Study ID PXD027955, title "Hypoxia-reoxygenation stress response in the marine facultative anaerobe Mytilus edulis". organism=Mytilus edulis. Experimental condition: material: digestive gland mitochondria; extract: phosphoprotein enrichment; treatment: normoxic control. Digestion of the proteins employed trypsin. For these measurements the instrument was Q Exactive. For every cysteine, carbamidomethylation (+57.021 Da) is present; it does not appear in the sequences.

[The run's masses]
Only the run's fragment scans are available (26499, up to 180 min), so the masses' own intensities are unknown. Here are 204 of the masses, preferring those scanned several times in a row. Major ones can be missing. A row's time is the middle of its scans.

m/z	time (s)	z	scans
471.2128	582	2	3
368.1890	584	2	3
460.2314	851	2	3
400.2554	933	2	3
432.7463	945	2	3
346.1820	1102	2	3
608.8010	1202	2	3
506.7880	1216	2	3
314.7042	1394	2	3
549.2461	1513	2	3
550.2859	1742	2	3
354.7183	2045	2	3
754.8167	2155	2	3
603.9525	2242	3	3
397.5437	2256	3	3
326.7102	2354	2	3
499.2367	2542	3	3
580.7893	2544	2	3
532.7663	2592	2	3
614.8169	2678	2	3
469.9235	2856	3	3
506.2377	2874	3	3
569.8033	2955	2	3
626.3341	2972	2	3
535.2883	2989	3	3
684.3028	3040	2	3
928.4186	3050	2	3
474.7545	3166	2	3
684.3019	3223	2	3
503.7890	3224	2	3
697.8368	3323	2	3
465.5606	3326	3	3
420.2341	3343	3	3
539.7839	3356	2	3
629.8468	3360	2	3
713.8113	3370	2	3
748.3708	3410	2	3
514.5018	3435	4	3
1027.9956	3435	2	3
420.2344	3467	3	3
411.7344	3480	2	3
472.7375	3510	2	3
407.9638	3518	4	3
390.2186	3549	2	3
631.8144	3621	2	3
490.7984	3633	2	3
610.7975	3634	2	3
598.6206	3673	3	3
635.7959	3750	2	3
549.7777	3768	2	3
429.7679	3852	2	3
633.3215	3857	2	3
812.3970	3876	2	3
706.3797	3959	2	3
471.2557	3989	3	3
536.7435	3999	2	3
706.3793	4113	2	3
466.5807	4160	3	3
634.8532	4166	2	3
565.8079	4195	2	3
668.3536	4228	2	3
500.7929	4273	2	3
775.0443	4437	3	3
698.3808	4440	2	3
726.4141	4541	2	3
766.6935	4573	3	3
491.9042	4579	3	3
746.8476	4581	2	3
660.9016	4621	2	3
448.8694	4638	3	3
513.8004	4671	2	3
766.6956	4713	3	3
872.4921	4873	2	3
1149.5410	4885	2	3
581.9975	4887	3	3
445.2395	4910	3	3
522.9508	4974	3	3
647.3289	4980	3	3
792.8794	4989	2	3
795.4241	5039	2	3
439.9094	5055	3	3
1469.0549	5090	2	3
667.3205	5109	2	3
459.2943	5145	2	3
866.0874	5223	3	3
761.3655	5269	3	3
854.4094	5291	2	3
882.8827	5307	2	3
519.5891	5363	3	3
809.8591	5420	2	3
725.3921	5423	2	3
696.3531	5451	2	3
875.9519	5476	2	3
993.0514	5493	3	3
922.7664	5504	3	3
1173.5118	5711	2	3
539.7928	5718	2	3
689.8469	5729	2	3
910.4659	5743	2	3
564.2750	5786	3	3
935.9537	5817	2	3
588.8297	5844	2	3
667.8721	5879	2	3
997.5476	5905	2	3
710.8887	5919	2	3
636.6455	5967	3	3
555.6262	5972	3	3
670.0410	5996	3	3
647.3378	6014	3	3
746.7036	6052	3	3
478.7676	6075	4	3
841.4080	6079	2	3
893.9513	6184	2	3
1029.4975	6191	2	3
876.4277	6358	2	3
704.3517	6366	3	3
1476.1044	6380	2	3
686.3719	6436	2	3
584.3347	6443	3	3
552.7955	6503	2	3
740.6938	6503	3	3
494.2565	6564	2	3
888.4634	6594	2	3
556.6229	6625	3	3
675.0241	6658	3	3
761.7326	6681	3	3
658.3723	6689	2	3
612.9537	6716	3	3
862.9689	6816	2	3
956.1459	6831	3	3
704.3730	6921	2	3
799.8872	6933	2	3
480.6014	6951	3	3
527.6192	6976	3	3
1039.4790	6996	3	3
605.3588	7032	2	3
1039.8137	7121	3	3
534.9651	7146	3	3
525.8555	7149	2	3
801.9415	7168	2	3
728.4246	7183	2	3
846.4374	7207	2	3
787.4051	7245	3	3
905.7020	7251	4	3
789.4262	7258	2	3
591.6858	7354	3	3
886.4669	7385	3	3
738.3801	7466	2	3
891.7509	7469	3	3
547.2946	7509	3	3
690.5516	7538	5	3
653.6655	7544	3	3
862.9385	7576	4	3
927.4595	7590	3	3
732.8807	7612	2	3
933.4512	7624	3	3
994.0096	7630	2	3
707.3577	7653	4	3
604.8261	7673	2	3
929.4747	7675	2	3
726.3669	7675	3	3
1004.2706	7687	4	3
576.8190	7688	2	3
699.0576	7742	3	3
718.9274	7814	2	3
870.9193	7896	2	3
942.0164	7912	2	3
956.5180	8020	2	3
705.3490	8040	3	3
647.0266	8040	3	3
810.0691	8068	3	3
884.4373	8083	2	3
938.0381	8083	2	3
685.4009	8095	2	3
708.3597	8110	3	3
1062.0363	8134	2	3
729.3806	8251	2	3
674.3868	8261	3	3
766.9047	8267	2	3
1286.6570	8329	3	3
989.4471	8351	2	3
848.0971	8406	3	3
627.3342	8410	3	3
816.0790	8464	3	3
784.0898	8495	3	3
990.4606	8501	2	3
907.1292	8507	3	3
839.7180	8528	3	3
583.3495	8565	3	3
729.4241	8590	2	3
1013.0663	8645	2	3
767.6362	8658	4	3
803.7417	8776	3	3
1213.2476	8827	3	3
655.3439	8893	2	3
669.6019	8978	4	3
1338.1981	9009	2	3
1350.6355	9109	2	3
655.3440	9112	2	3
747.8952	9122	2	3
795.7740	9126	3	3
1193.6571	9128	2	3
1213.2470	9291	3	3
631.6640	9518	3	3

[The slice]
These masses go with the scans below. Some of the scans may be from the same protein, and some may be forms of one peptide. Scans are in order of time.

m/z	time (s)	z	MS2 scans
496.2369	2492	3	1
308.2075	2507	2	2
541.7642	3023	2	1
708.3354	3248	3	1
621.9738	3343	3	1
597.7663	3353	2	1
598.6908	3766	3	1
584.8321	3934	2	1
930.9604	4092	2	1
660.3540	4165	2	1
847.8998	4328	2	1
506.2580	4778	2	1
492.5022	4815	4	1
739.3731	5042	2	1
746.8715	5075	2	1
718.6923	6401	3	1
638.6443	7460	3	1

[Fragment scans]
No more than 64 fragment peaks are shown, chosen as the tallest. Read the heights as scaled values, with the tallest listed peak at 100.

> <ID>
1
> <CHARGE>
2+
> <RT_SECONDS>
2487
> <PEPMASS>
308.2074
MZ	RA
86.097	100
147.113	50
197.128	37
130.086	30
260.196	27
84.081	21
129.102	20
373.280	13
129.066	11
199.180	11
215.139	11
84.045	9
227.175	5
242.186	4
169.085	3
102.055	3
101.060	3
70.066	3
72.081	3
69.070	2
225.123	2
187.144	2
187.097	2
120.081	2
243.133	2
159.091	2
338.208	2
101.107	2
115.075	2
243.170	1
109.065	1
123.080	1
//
Marked peaks: no assignments
Best candidate: unknown

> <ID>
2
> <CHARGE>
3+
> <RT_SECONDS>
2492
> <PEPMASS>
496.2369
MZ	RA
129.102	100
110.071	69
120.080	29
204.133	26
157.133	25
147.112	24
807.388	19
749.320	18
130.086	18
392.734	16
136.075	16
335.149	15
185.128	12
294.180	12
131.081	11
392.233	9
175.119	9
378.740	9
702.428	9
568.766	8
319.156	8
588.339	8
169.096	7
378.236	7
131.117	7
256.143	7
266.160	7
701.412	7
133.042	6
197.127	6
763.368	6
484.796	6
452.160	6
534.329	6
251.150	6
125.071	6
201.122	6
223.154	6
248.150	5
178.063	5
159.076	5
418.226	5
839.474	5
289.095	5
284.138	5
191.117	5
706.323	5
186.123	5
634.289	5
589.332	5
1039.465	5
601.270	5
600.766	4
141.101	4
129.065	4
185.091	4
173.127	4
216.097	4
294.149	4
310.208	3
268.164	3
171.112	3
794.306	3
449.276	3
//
Marked peaks: Imm-H at 110.071; Imm-F at 120.080; y1-H2O at 129.102; y1-NH3 at 130.086; a1 at 133.042; Imm-Y at 136.075; y1 at 147.112; y2-H2O at 186.123; y2 at 204.133; b2 at 289.095; b3 at 452.160; y7 at 763.368
Best candidate: CQYVTASFSHTGK picked at isotope +1
Confidence: low

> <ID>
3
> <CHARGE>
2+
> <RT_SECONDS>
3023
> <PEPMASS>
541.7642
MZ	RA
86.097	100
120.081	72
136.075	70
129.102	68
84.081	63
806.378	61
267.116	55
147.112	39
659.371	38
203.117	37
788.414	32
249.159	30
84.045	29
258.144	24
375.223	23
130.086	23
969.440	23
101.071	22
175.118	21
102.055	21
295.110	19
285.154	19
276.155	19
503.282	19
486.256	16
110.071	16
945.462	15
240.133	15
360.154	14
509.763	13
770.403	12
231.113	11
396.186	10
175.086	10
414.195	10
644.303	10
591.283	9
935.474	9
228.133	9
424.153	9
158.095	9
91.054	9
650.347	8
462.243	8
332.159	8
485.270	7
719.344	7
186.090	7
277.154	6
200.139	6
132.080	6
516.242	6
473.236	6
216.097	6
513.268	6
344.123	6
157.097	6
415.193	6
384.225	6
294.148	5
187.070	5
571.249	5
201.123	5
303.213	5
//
Marked peaks: Imm-E-H2O at 84.045; Imm-K-NH3 at 84.081; Imm-Q at 101.071; Imm-E at 102.055; Imm-F at 120.081; y1-H2O at 129.102; y1-NH3 at 130.086; y1 at 147.112; b2-CH4SO at 231.113; y2-H2O at 258.144; a2 at 267.116; y2 at 276.155; internal GVQ at 285.154; b2 at 295.110; b3-CH4SO at 360.154; y3 at 375.223; internal GVQV at 384.225; internal EGVQ at 414.195; b3 at 424.153; y4-H2O at 485.270; y4-NH3 at 486.256; y4 at 503.282; prec-CH4SO++ at 509.763; b5-CH4SO at 516.242; b6-CH4SO at 644.303; y6 at 659.371; y7-H2O at 770.403; y7 at 788.414; y8 at 935.474
Best candidate: M(ox)FEGVQVEK
Confidence: high

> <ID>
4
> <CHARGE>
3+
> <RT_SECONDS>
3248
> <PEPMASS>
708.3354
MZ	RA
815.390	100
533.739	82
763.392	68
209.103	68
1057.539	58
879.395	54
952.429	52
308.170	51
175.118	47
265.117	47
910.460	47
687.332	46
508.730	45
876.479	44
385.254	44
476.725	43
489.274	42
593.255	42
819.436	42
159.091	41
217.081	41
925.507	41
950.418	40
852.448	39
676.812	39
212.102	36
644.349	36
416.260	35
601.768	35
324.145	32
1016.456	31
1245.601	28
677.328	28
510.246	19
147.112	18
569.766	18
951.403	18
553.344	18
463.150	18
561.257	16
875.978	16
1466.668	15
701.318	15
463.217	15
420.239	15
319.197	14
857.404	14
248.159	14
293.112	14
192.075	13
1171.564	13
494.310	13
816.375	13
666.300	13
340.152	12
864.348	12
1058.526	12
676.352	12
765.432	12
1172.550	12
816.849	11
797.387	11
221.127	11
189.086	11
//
Marked peaks: y1 at 147.112; y2 at 248.159; a2 at 265.117; b2 at 293.112; y3 at 319.197; y4 at 420.239; b8++ at 476.725; b9++ at 533.739; y6 at 676.352; b6 at 701.318; y7 at 763.392; y8 at 910.460; b8 at 952.429; y9 at 1057.539; y10 at 1171.564
Best candidate: YEGHTLNHNFFSQQTATK
Confidence: high

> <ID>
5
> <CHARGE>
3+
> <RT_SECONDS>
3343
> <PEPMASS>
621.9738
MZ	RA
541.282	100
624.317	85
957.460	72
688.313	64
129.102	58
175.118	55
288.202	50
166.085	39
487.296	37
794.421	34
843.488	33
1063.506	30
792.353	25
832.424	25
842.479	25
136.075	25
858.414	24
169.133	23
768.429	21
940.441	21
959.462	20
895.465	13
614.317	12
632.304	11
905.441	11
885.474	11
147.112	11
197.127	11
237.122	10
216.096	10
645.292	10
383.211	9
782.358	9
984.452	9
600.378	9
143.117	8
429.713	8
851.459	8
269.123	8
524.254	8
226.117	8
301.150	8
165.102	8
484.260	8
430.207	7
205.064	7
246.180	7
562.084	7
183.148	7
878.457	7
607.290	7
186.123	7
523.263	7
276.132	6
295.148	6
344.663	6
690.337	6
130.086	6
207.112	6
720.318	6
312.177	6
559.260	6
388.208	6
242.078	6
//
Marked peaks: y1 at 175.118; b2 at 216.096; y2-NH3 at 295.148; internal DGK at 301.150; y2 at 312.177; y6++ at 344.663; y3 at 383.211; y8++ at 429.713; y4 at 484.260; y5-NH3 at 524.254; y5 at 541.282; y6-CH4SO at 624.317; b6-H2O at 645.292; y6 at 688.313; b7 at 792.353; y8-CH4SO at 794.421; y8 at 858.414; y9-CH4SO at 895.465; b8 at 905.441; y9 at 959.462; b10 at 1063.506
Best candidate: TNDGKFEITGIM(ox)GTAHR
Confidence: high

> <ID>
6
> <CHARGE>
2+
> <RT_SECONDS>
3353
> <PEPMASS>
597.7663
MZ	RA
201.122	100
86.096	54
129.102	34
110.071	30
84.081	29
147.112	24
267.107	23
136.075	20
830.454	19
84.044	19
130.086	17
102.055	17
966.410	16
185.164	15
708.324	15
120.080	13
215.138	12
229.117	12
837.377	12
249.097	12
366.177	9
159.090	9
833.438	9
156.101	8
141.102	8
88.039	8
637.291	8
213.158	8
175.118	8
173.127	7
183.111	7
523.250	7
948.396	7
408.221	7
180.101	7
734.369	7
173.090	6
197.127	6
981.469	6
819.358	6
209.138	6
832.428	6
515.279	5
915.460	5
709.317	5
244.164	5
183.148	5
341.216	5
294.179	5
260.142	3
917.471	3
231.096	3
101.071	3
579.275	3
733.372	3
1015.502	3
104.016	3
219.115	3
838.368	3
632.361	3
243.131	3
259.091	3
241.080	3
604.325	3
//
Marked peaks: Imm-E-H2O at 84.044; Imm-K-NH3 at 84.081; Imm-L/I at 86.096; a1 at 88.039; Imm-E at 102.055; Imm-F at 120.080; y1-H2O at 129.102; y1-NH3 at 130.086; y1 at 147.112; a2 at 201.122; internal IE-CO at 215.138; b2 at 229.117; internal EE-CO at 231.096; internal EE-H2O at 241.080; internal IE at 243.131; internal EE at 259.091; y2 at 294.179; y3 at 408.221; y4 at 523.250; y5 at 637.291; y6 at 708.324; y7-H2O at 819.358; y8-H2O at 948.396; y8 at 966.410
Best candidate: DIEEANDNFK
Confidence: high

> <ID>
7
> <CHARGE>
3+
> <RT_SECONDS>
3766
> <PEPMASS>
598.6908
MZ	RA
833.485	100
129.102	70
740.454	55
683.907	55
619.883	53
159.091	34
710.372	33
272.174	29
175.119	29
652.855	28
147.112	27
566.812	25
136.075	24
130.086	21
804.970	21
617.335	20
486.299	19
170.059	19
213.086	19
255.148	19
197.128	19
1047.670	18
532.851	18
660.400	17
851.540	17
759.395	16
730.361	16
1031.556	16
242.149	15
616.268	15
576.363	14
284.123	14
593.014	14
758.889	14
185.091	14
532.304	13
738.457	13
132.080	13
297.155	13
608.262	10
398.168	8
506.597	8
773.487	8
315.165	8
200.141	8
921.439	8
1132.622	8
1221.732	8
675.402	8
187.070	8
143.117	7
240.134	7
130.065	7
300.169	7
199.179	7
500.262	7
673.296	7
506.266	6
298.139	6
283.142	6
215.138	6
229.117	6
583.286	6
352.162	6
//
Marked peaks: y1 at 175.119; internal SP at 185.091; internal GE at 187.070; internal PV at 197.128; internal TL at 215.138; internal LQ at 242.149; b3-H2O at 297.155; b3-NH3 at 298.139; b3 at 315.165; y4 at 486.299; y9++ at 532.851; y10++ at 576.363; prec-NH3+++ at 593.014; y11++ at 619.883; y12-NH3++ at 675.402; y12++ at 683.907; b7 at 730.361; y6-NH3 at 738.457; y13++ at 740.454; y14++ at 804.970; y15++ at 833.485; y7-NH3 at 851.540; y9-NH3 at 1047.670; y11-NH3 at 1221.732
Best candidate: KGELQSSPVLIRPTLR
Confidence: high

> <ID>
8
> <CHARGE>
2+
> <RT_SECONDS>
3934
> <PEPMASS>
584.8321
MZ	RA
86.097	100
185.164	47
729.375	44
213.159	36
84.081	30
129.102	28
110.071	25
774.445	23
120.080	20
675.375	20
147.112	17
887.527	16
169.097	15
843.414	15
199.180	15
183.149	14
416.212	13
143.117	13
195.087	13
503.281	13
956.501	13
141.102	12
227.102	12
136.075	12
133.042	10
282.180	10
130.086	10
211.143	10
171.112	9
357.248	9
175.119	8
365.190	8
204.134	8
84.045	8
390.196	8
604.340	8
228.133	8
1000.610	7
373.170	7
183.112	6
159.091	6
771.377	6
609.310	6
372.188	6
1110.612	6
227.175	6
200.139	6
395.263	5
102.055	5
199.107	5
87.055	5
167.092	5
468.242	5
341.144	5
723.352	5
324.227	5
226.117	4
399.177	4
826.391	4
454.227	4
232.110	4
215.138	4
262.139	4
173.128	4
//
Marked peaks: Imm-E-H2O at 84.045; Imm-K-NH3 at 84.081; Imm-L/I at 86.097; Imm-N at 87.055; Imm-E at 102.055; y1-H2O at 129.102; y1-NH3 at 130.086; y1 at 147.112; a2 at 185.164; internal PE-CO at 199.107; internal LL-CO at 199.180; internal LN-CO at 200.139; b2 at 213.159; internal PE at 227.102; internal LL at 227.175; internal LN at 228.133; y2 at 262.139; internal NPE at 341.144; y6++ at 365.190; y3-H2O at 372.188; y3-NH3 at 373.170; y3 at 390.196; internal LNPE at 454.227; internal PEIQ at 468.242; y4 at 503.281; y6 at 729.375; y7-NH3 at 826.391; y7 at 843.414; y8 at 956.501
Best candidate: VLLNPEIQDK
Confidence: high

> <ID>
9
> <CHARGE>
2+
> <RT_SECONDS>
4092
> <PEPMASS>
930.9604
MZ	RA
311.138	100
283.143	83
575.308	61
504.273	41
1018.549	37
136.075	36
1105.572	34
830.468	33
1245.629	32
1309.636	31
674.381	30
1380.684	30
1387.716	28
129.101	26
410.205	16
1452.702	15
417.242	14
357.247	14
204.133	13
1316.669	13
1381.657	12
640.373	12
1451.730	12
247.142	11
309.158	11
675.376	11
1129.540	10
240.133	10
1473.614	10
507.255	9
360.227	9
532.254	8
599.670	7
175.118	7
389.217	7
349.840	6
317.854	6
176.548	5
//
Marked peaks: y1-H2O at 129.101; Imm-Y at 136.075; y2 at 204.133; internal FV at 247.142; a2 at 283.143; b2 at 311.138; y4 at 360.227; internal FVAA at 389.217; b3 at 410.205; y5 at 417.242; y6 at 504.273; y7 at 575.308; y8 at 674.381; y10 at 830.468; y12 at 1018.549; y13 at 1105.572; y15 at 1309.636; y16-CH4SO at 1316.669; y16 at 1380.684; y17-CH4SO at 1387.716; y17 at 1451.730
Best candidate: YFVAAGM(ox)SSTGVVASGGVGK
Confidence: high

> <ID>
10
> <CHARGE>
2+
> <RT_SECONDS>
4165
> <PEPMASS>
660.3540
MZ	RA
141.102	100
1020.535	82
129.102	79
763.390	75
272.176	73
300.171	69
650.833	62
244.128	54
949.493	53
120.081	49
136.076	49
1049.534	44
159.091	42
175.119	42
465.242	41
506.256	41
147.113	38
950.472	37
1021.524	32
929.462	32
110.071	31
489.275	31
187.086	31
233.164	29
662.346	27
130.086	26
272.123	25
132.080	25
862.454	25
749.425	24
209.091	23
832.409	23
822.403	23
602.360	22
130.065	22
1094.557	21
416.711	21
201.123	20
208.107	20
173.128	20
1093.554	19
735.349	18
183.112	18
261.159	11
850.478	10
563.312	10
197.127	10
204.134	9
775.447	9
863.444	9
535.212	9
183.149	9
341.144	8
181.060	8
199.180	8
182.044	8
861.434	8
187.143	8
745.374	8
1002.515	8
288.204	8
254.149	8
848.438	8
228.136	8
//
Marked peaks: y1-H2O at 129.102; y1-NH3 at 130.086; y1 at 147.113; Imm-W at 159.091; y2 at 204.134; internal GVS at 244.128; a2 at 272.176; b2 at 300.171; y5 at 506.256; y7 at 662.346; y8 at 763.390; y9 at 862.454; y10 at 949.493; y11-H2O at 1002.515; y11 at 1020.535
Best candidate: LWASVTGVSNTGK
Confidence: high

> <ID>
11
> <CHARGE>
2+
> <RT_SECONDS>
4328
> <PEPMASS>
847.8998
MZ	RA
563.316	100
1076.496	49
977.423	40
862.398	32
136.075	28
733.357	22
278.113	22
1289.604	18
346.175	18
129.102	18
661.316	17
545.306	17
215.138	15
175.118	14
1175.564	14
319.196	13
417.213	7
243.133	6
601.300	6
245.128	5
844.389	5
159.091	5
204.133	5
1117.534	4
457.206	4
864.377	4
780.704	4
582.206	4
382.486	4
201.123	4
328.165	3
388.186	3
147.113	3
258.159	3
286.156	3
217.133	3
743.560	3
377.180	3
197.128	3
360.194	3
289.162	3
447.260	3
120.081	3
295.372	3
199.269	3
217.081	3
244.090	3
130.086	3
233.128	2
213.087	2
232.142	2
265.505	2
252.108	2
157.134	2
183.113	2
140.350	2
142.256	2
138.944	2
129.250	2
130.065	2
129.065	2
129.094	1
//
Marked peaks: Imm-Y at 136.075; y1 at 175.118; a2 at 215.138; y2 at 232.142; b2 at 243.133; internal YN at 278.113; y3 at 360.194; internal YNV at 377.180; b3-H2O at 388.186; b5-H2O at 601.300; y7 at 733.357; y8-H2O at 844.389; y8 at 862.398; y9 at 977.423; y10 at 1076.496; y11 at 1175.564; y12 at 1289.604
Best candidate: ELYNVVDEGNTTQGR
Confidence: high

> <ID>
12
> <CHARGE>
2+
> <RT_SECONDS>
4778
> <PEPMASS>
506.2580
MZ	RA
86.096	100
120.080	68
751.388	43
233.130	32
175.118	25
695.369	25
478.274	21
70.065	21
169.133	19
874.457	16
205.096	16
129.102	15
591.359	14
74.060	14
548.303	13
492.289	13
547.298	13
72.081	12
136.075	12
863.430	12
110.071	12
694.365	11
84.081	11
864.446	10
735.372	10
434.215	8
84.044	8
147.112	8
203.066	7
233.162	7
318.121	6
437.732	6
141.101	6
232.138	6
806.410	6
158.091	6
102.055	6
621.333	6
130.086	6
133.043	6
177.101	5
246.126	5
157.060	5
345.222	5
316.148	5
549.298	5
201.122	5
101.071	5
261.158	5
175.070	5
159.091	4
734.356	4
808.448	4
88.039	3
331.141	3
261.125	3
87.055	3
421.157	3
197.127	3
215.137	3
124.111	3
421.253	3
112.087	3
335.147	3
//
Marked peaks: Imm-V at 72.081; Imm-L/I at 86.096; Imm-R-NH3 at 112.087; Imm-F at 120.080; Imm-C(cam) at 133.043; y1-NH3 at 158.091; y1 at 175.118; b2-CH4SO at 197.127; a2 at 233.130; b2 at 261.125; internal CLG at 331.141; b3 at 421.157; y3 at 421.253; y4 at 478.274; y5 at 591.359; y6-NH3 at 734.356; y6 at 751.388
Best candidate: M(ox)ICLGFVR
Confidence: fairly high
Probable co-eluting peptide: FGANEFLGR (2+), giving b2 at 205.096; y2 at 232.138; y3 at 345.222; y4 at 492.289; y5 at 621.333; y6 at 735.372; y7 at 806.410; y8 at 863.430

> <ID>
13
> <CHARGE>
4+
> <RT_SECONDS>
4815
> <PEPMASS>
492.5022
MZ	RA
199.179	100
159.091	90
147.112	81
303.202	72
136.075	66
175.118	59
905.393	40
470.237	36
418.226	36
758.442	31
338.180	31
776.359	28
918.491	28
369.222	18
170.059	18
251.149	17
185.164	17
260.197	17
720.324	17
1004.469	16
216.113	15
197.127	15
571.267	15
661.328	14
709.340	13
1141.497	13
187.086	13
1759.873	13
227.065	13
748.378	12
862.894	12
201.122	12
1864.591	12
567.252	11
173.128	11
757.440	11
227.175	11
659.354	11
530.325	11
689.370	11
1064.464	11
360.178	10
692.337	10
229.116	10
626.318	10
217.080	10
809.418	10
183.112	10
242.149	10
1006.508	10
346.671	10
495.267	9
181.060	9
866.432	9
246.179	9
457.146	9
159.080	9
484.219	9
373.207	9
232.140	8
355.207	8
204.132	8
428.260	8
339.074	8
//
Marked peaks: y1 at 147.112; Imm-W at 159.091; a2 at 199.179; b2 at 227.175; y2 at 246.179; y3 at 303.202; y4 at 418.226; y10++ at 571.267; y6 at 661.328; y7 at 776.359; y8 at 905.393; y9 at 1004.469
Best candidate: LIQDDKLHVEDGWDGVK
Confidence: high

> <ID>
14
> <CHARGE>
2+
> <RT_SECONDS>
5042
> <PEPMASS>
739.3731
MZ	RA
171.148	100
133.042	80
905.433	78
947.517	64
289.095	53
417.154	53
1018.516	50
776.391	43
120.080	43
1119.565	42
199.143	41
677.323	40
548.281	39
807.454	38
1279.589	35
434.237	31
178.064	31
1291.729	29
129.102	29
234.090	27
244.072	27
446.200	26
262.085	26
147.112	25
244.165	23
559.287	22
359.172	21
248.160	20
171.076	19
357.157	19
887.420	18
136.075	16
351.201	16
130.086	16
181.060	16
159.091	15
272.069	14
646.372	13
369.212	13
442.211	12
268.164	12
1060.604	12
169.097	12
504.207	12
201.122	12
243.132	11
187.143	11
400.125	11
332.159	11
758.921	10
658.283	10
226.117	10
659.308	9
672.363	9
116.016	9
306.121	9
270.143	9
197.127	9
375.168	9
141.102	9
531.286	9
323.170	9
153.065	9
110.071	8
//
Marked peaks: y1-H2O at 129.102; y1-NH3 at 130.086; Imm-C(cam) at 133.042; y1 at 147.112; Imm-W at 159.091; a2 at 171.148; b2 at 199.143; internal CT-CO at 234.090; internal IE at 243.132; internal CT-H2O at 244.072; y2 at 248.160; internal CT at 262.085; internal CTI-H2O at 357.157; b3 at 359.172; internal CTI at 375.168; y3 at 434.237; b4-H2O at 442.211; internal CTIE at 504.207; y4 at 548.281; y5-H2O at 659.308; y5 at 677.323; y6 at 776.391; y7-H2O at 887.420; y7 at 905.433; y8 at 1018.516; y9 at 1119.565; y10 at 1279.589
Best candidate: VVCTIEVENWTK
Confidence: high

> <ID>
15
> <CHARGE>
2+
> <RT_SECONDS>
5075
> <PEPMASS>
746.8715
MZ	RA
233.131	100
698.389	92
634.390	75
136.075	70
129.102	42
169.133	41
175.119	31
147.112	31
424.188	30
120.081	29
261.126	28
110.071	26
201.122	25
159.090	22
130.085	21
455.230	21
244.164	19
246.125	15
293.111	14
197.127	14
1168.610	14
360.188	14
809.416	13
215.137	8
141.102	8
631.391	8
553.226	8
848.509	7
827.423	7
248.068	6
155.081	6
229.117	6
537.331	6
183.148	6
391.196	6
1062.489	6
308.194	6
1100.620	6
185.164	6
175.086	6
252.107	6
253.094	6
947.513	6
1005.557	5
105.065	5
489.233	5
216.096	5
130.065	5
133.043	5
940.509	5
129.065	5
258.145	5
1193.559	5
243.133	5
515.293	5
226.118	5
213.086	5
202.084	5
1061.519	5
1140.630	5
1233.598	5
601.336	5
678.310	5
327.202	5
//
Marked peaks: y1-H2O at 129.102; y1-NH3 at 130.085; Imm-Y at 136.075; y1 at 147.112; b2-CH4SO at 197.127; internal EL-CO at 215.137; a2 at 233.131; internal EL at 243.133; y2 at 244.164; b2 at 261.126; internal YE at 293.111; internal PPI at 308.194; y3-CH4SO at 327.202; b3-CH4SO at 360.188; y3 at 391.196; b3 at 424.188; internal PPIM(ox) at 455.230; b4-CH4SO at 489.233; b4 at 553.226; y5 at 601.336; y6-CH4SO at 634.390; y6 at 698.389; y7-H2O at 809.416; y7 at 827.423; y8 at 940.509; y9-CH4SO at 1005.557
Best candidate: M(ox)IYELEPPIM(ox)PK
Confidence: high

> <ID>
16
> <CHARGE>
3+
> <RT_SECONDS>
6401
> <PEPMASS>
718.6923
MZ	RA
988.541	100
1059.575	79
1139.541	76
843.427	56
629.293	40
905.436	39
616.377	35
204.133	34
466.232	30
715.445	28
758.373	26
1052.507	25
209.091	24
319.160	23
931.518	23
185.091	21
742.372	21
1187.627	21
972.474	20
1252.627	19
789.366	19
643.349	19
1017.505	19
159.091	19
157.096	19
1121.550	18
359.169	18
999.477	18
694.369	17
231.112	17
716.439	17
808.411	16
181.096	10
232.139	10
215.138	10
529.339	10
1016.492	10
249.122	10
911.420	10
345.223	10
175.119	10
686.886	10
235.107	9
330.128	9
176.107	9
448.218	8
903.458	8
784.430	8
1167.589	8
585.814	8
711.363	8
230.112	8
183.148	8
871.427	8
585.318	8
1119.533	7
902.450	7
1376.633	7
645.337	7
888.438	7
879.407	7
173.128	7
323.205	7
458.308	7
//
Marked peaks: y2 at 204.133; b2-H2O at 209.091; y3 at 319.160; internal PPK at 323.205; y4-H2O at 448.218; y4 at 466.232; y5 at 629.293; internal PKEELN at 711.363; y6 at 742.372; b7-H2O at 789.366; y7 at 843.427; b8-H2O at 902.450; b8-NH3 at 903.458; y8 at 972.474; b9-H2O at 1016.492; b9-NH3 at 1017.505; y9 at 1119.533
Best candidate: EPPPKEELNFETLYFDGK picked at isotope +1
Confidence: fairly high

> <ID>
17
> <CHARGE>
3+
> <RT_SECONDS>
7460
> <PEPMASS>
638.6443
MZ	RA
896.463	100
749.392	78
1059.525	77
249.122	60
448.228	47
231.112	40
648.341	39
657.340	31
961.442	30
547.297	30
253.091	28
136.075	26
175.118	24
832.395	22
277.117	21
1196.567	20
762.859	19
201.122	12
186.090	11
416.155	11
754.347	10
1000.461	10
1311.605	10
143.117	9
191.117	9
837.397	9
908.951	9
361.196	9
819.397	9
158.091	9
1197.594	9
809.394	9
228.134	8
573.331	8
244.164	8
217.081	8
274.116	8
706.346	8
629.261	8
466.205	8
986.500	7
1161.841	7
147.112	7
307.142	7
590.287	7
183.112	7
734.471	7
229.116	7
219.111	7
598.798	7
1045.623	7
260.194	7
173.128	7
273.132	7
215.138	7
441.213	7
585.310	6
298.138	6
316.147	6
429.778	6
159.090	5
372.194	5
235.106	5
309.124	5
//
Marked peaks: Imm-Y at 136.075; y1-NH3 at 158.091; Imm-W at 159.090; internal TV-CO at 173.128; y1 at 175.118; internal TV-H2O at 183.112; internal TV at 201.122; internal LN at 228.134; a2 at 249.122; internal DH at 253.091; internal SW at 274.116; b2 at 277.117; y2 at 361.196; b3-H2O at 372.194; internal DHY at 416.155; y3 at 448.228; internal NVDH at 466.205; y4 at 547.297; b5-H2O at 585.310; y9-NH3++ at 590.287; y9++ at 598.798; y5 at 648.341; y6 at 749.392; y12-NH3++ at 754.347; y12++ at 762.859; y13++ at 819.397; b7-H2O at 837.397; y7 at 896.463; b8-H2O at 1000.461; y8 at 1059.525; y9 at 1196.567; y10 at 1311.605
Best candidate: EFLNVDHYFTTVSWR
Confidence: high

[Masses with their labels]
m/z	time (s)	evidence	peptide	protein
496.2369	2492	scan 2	CQYVTASFSHTGK picked at isotope +1 (only a guess)	Uncharacterized protein (A0A8S3UCR0), if the peptide is right
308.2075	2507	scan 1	not assigned	-
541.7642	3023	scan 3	M(ox)FEGVQVEK	PDPR (A0A8S3T426)
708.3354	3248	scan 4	YEGHTLNHNFFSQQTATK	Small ribosomal subunit protein uS5m (A0A8S3TQ55)
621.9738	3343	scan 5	TNDGKFEITGIM(ox)GTAHR	Uncharacterized protein (A0A8S3S0T1)
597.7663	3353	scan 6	DIEEANDNFK	ATL (A0A8S3PUR0)
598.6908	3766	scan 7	KGELQSSPVLIRPTLR	Uncharacterized protein (A0A8S3S0T1)
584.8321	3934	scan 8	VLLNPEIQDK	ATL (A0A8S3PUR0)
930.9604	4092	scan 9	YFVAAGM(ox)SSTGVVASGGVGK	PDPR (A0A8S3T426)
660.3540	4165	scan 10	LWASVTGVSNTGK	Small ribosomal subunit protein uS5m (A0A8S3TQ55)
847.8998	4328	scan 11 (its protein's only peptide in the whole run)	ELYNVVDEGNTTQGR	NAD-dependent epimerase/dehydratase domain-containing protein (A0A8S3R3C0) (rests on one peptide)
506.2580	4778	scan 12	M(ox)ICLGFVR	PDPR (A0A8S3T426)
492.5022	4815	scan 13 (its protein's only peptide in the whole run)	LIQDDKLHVEDGWDGVK	RAB39B (A0A8S3Q288) (rests on one peptide)
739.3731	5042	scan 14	VVCTIEVENWTK	Uncharacterized protein (A0A8S3S0T1)
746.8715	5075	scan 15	M(ox)IYELEPPIM(ox)PK	Small ribosomal subunit protein uS5m (A0A8S3TQ55)
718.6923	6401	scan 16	EPPPKEELNFETLYFDGK picked at isotope +1	Small ribosomal subunit protein uS5m (A0A8S3TQ55)
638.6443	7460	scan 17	EFLNVDHYFTTVSWR	Uncharacterized protein (A0A8S3UCR0)

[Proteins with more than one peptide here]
- Scans 3, 9 and 12: 3 peptides of PDPR (MEDL_41293, A0A8S3T426). These scans cover residues 138-146, 248-267 and 480-487 of its 547 residues.
- Scans 4, 10, 15 and 16: 4 peptides of Small ribosomal subunit protein uS5m (MEDL_46201, A0A8S3TQ55). These scans cover residues 54-66, 237-254, 348-365 and 404-415 of its 420 residues.
- Scans 5, 7 and 14: 3 peptides of Uncharacterized protein (MEDL_26751, A0A8S3S0T1). These scans cover residues 40-51, 63-78 and 170-186 of its 215 residues.
- Scans 6 and 8: 2 peptides of ATL (MEDL_2902, A0A8S3PUR0). These scans cover residues 41-50 and 384-393 of its 508 residues.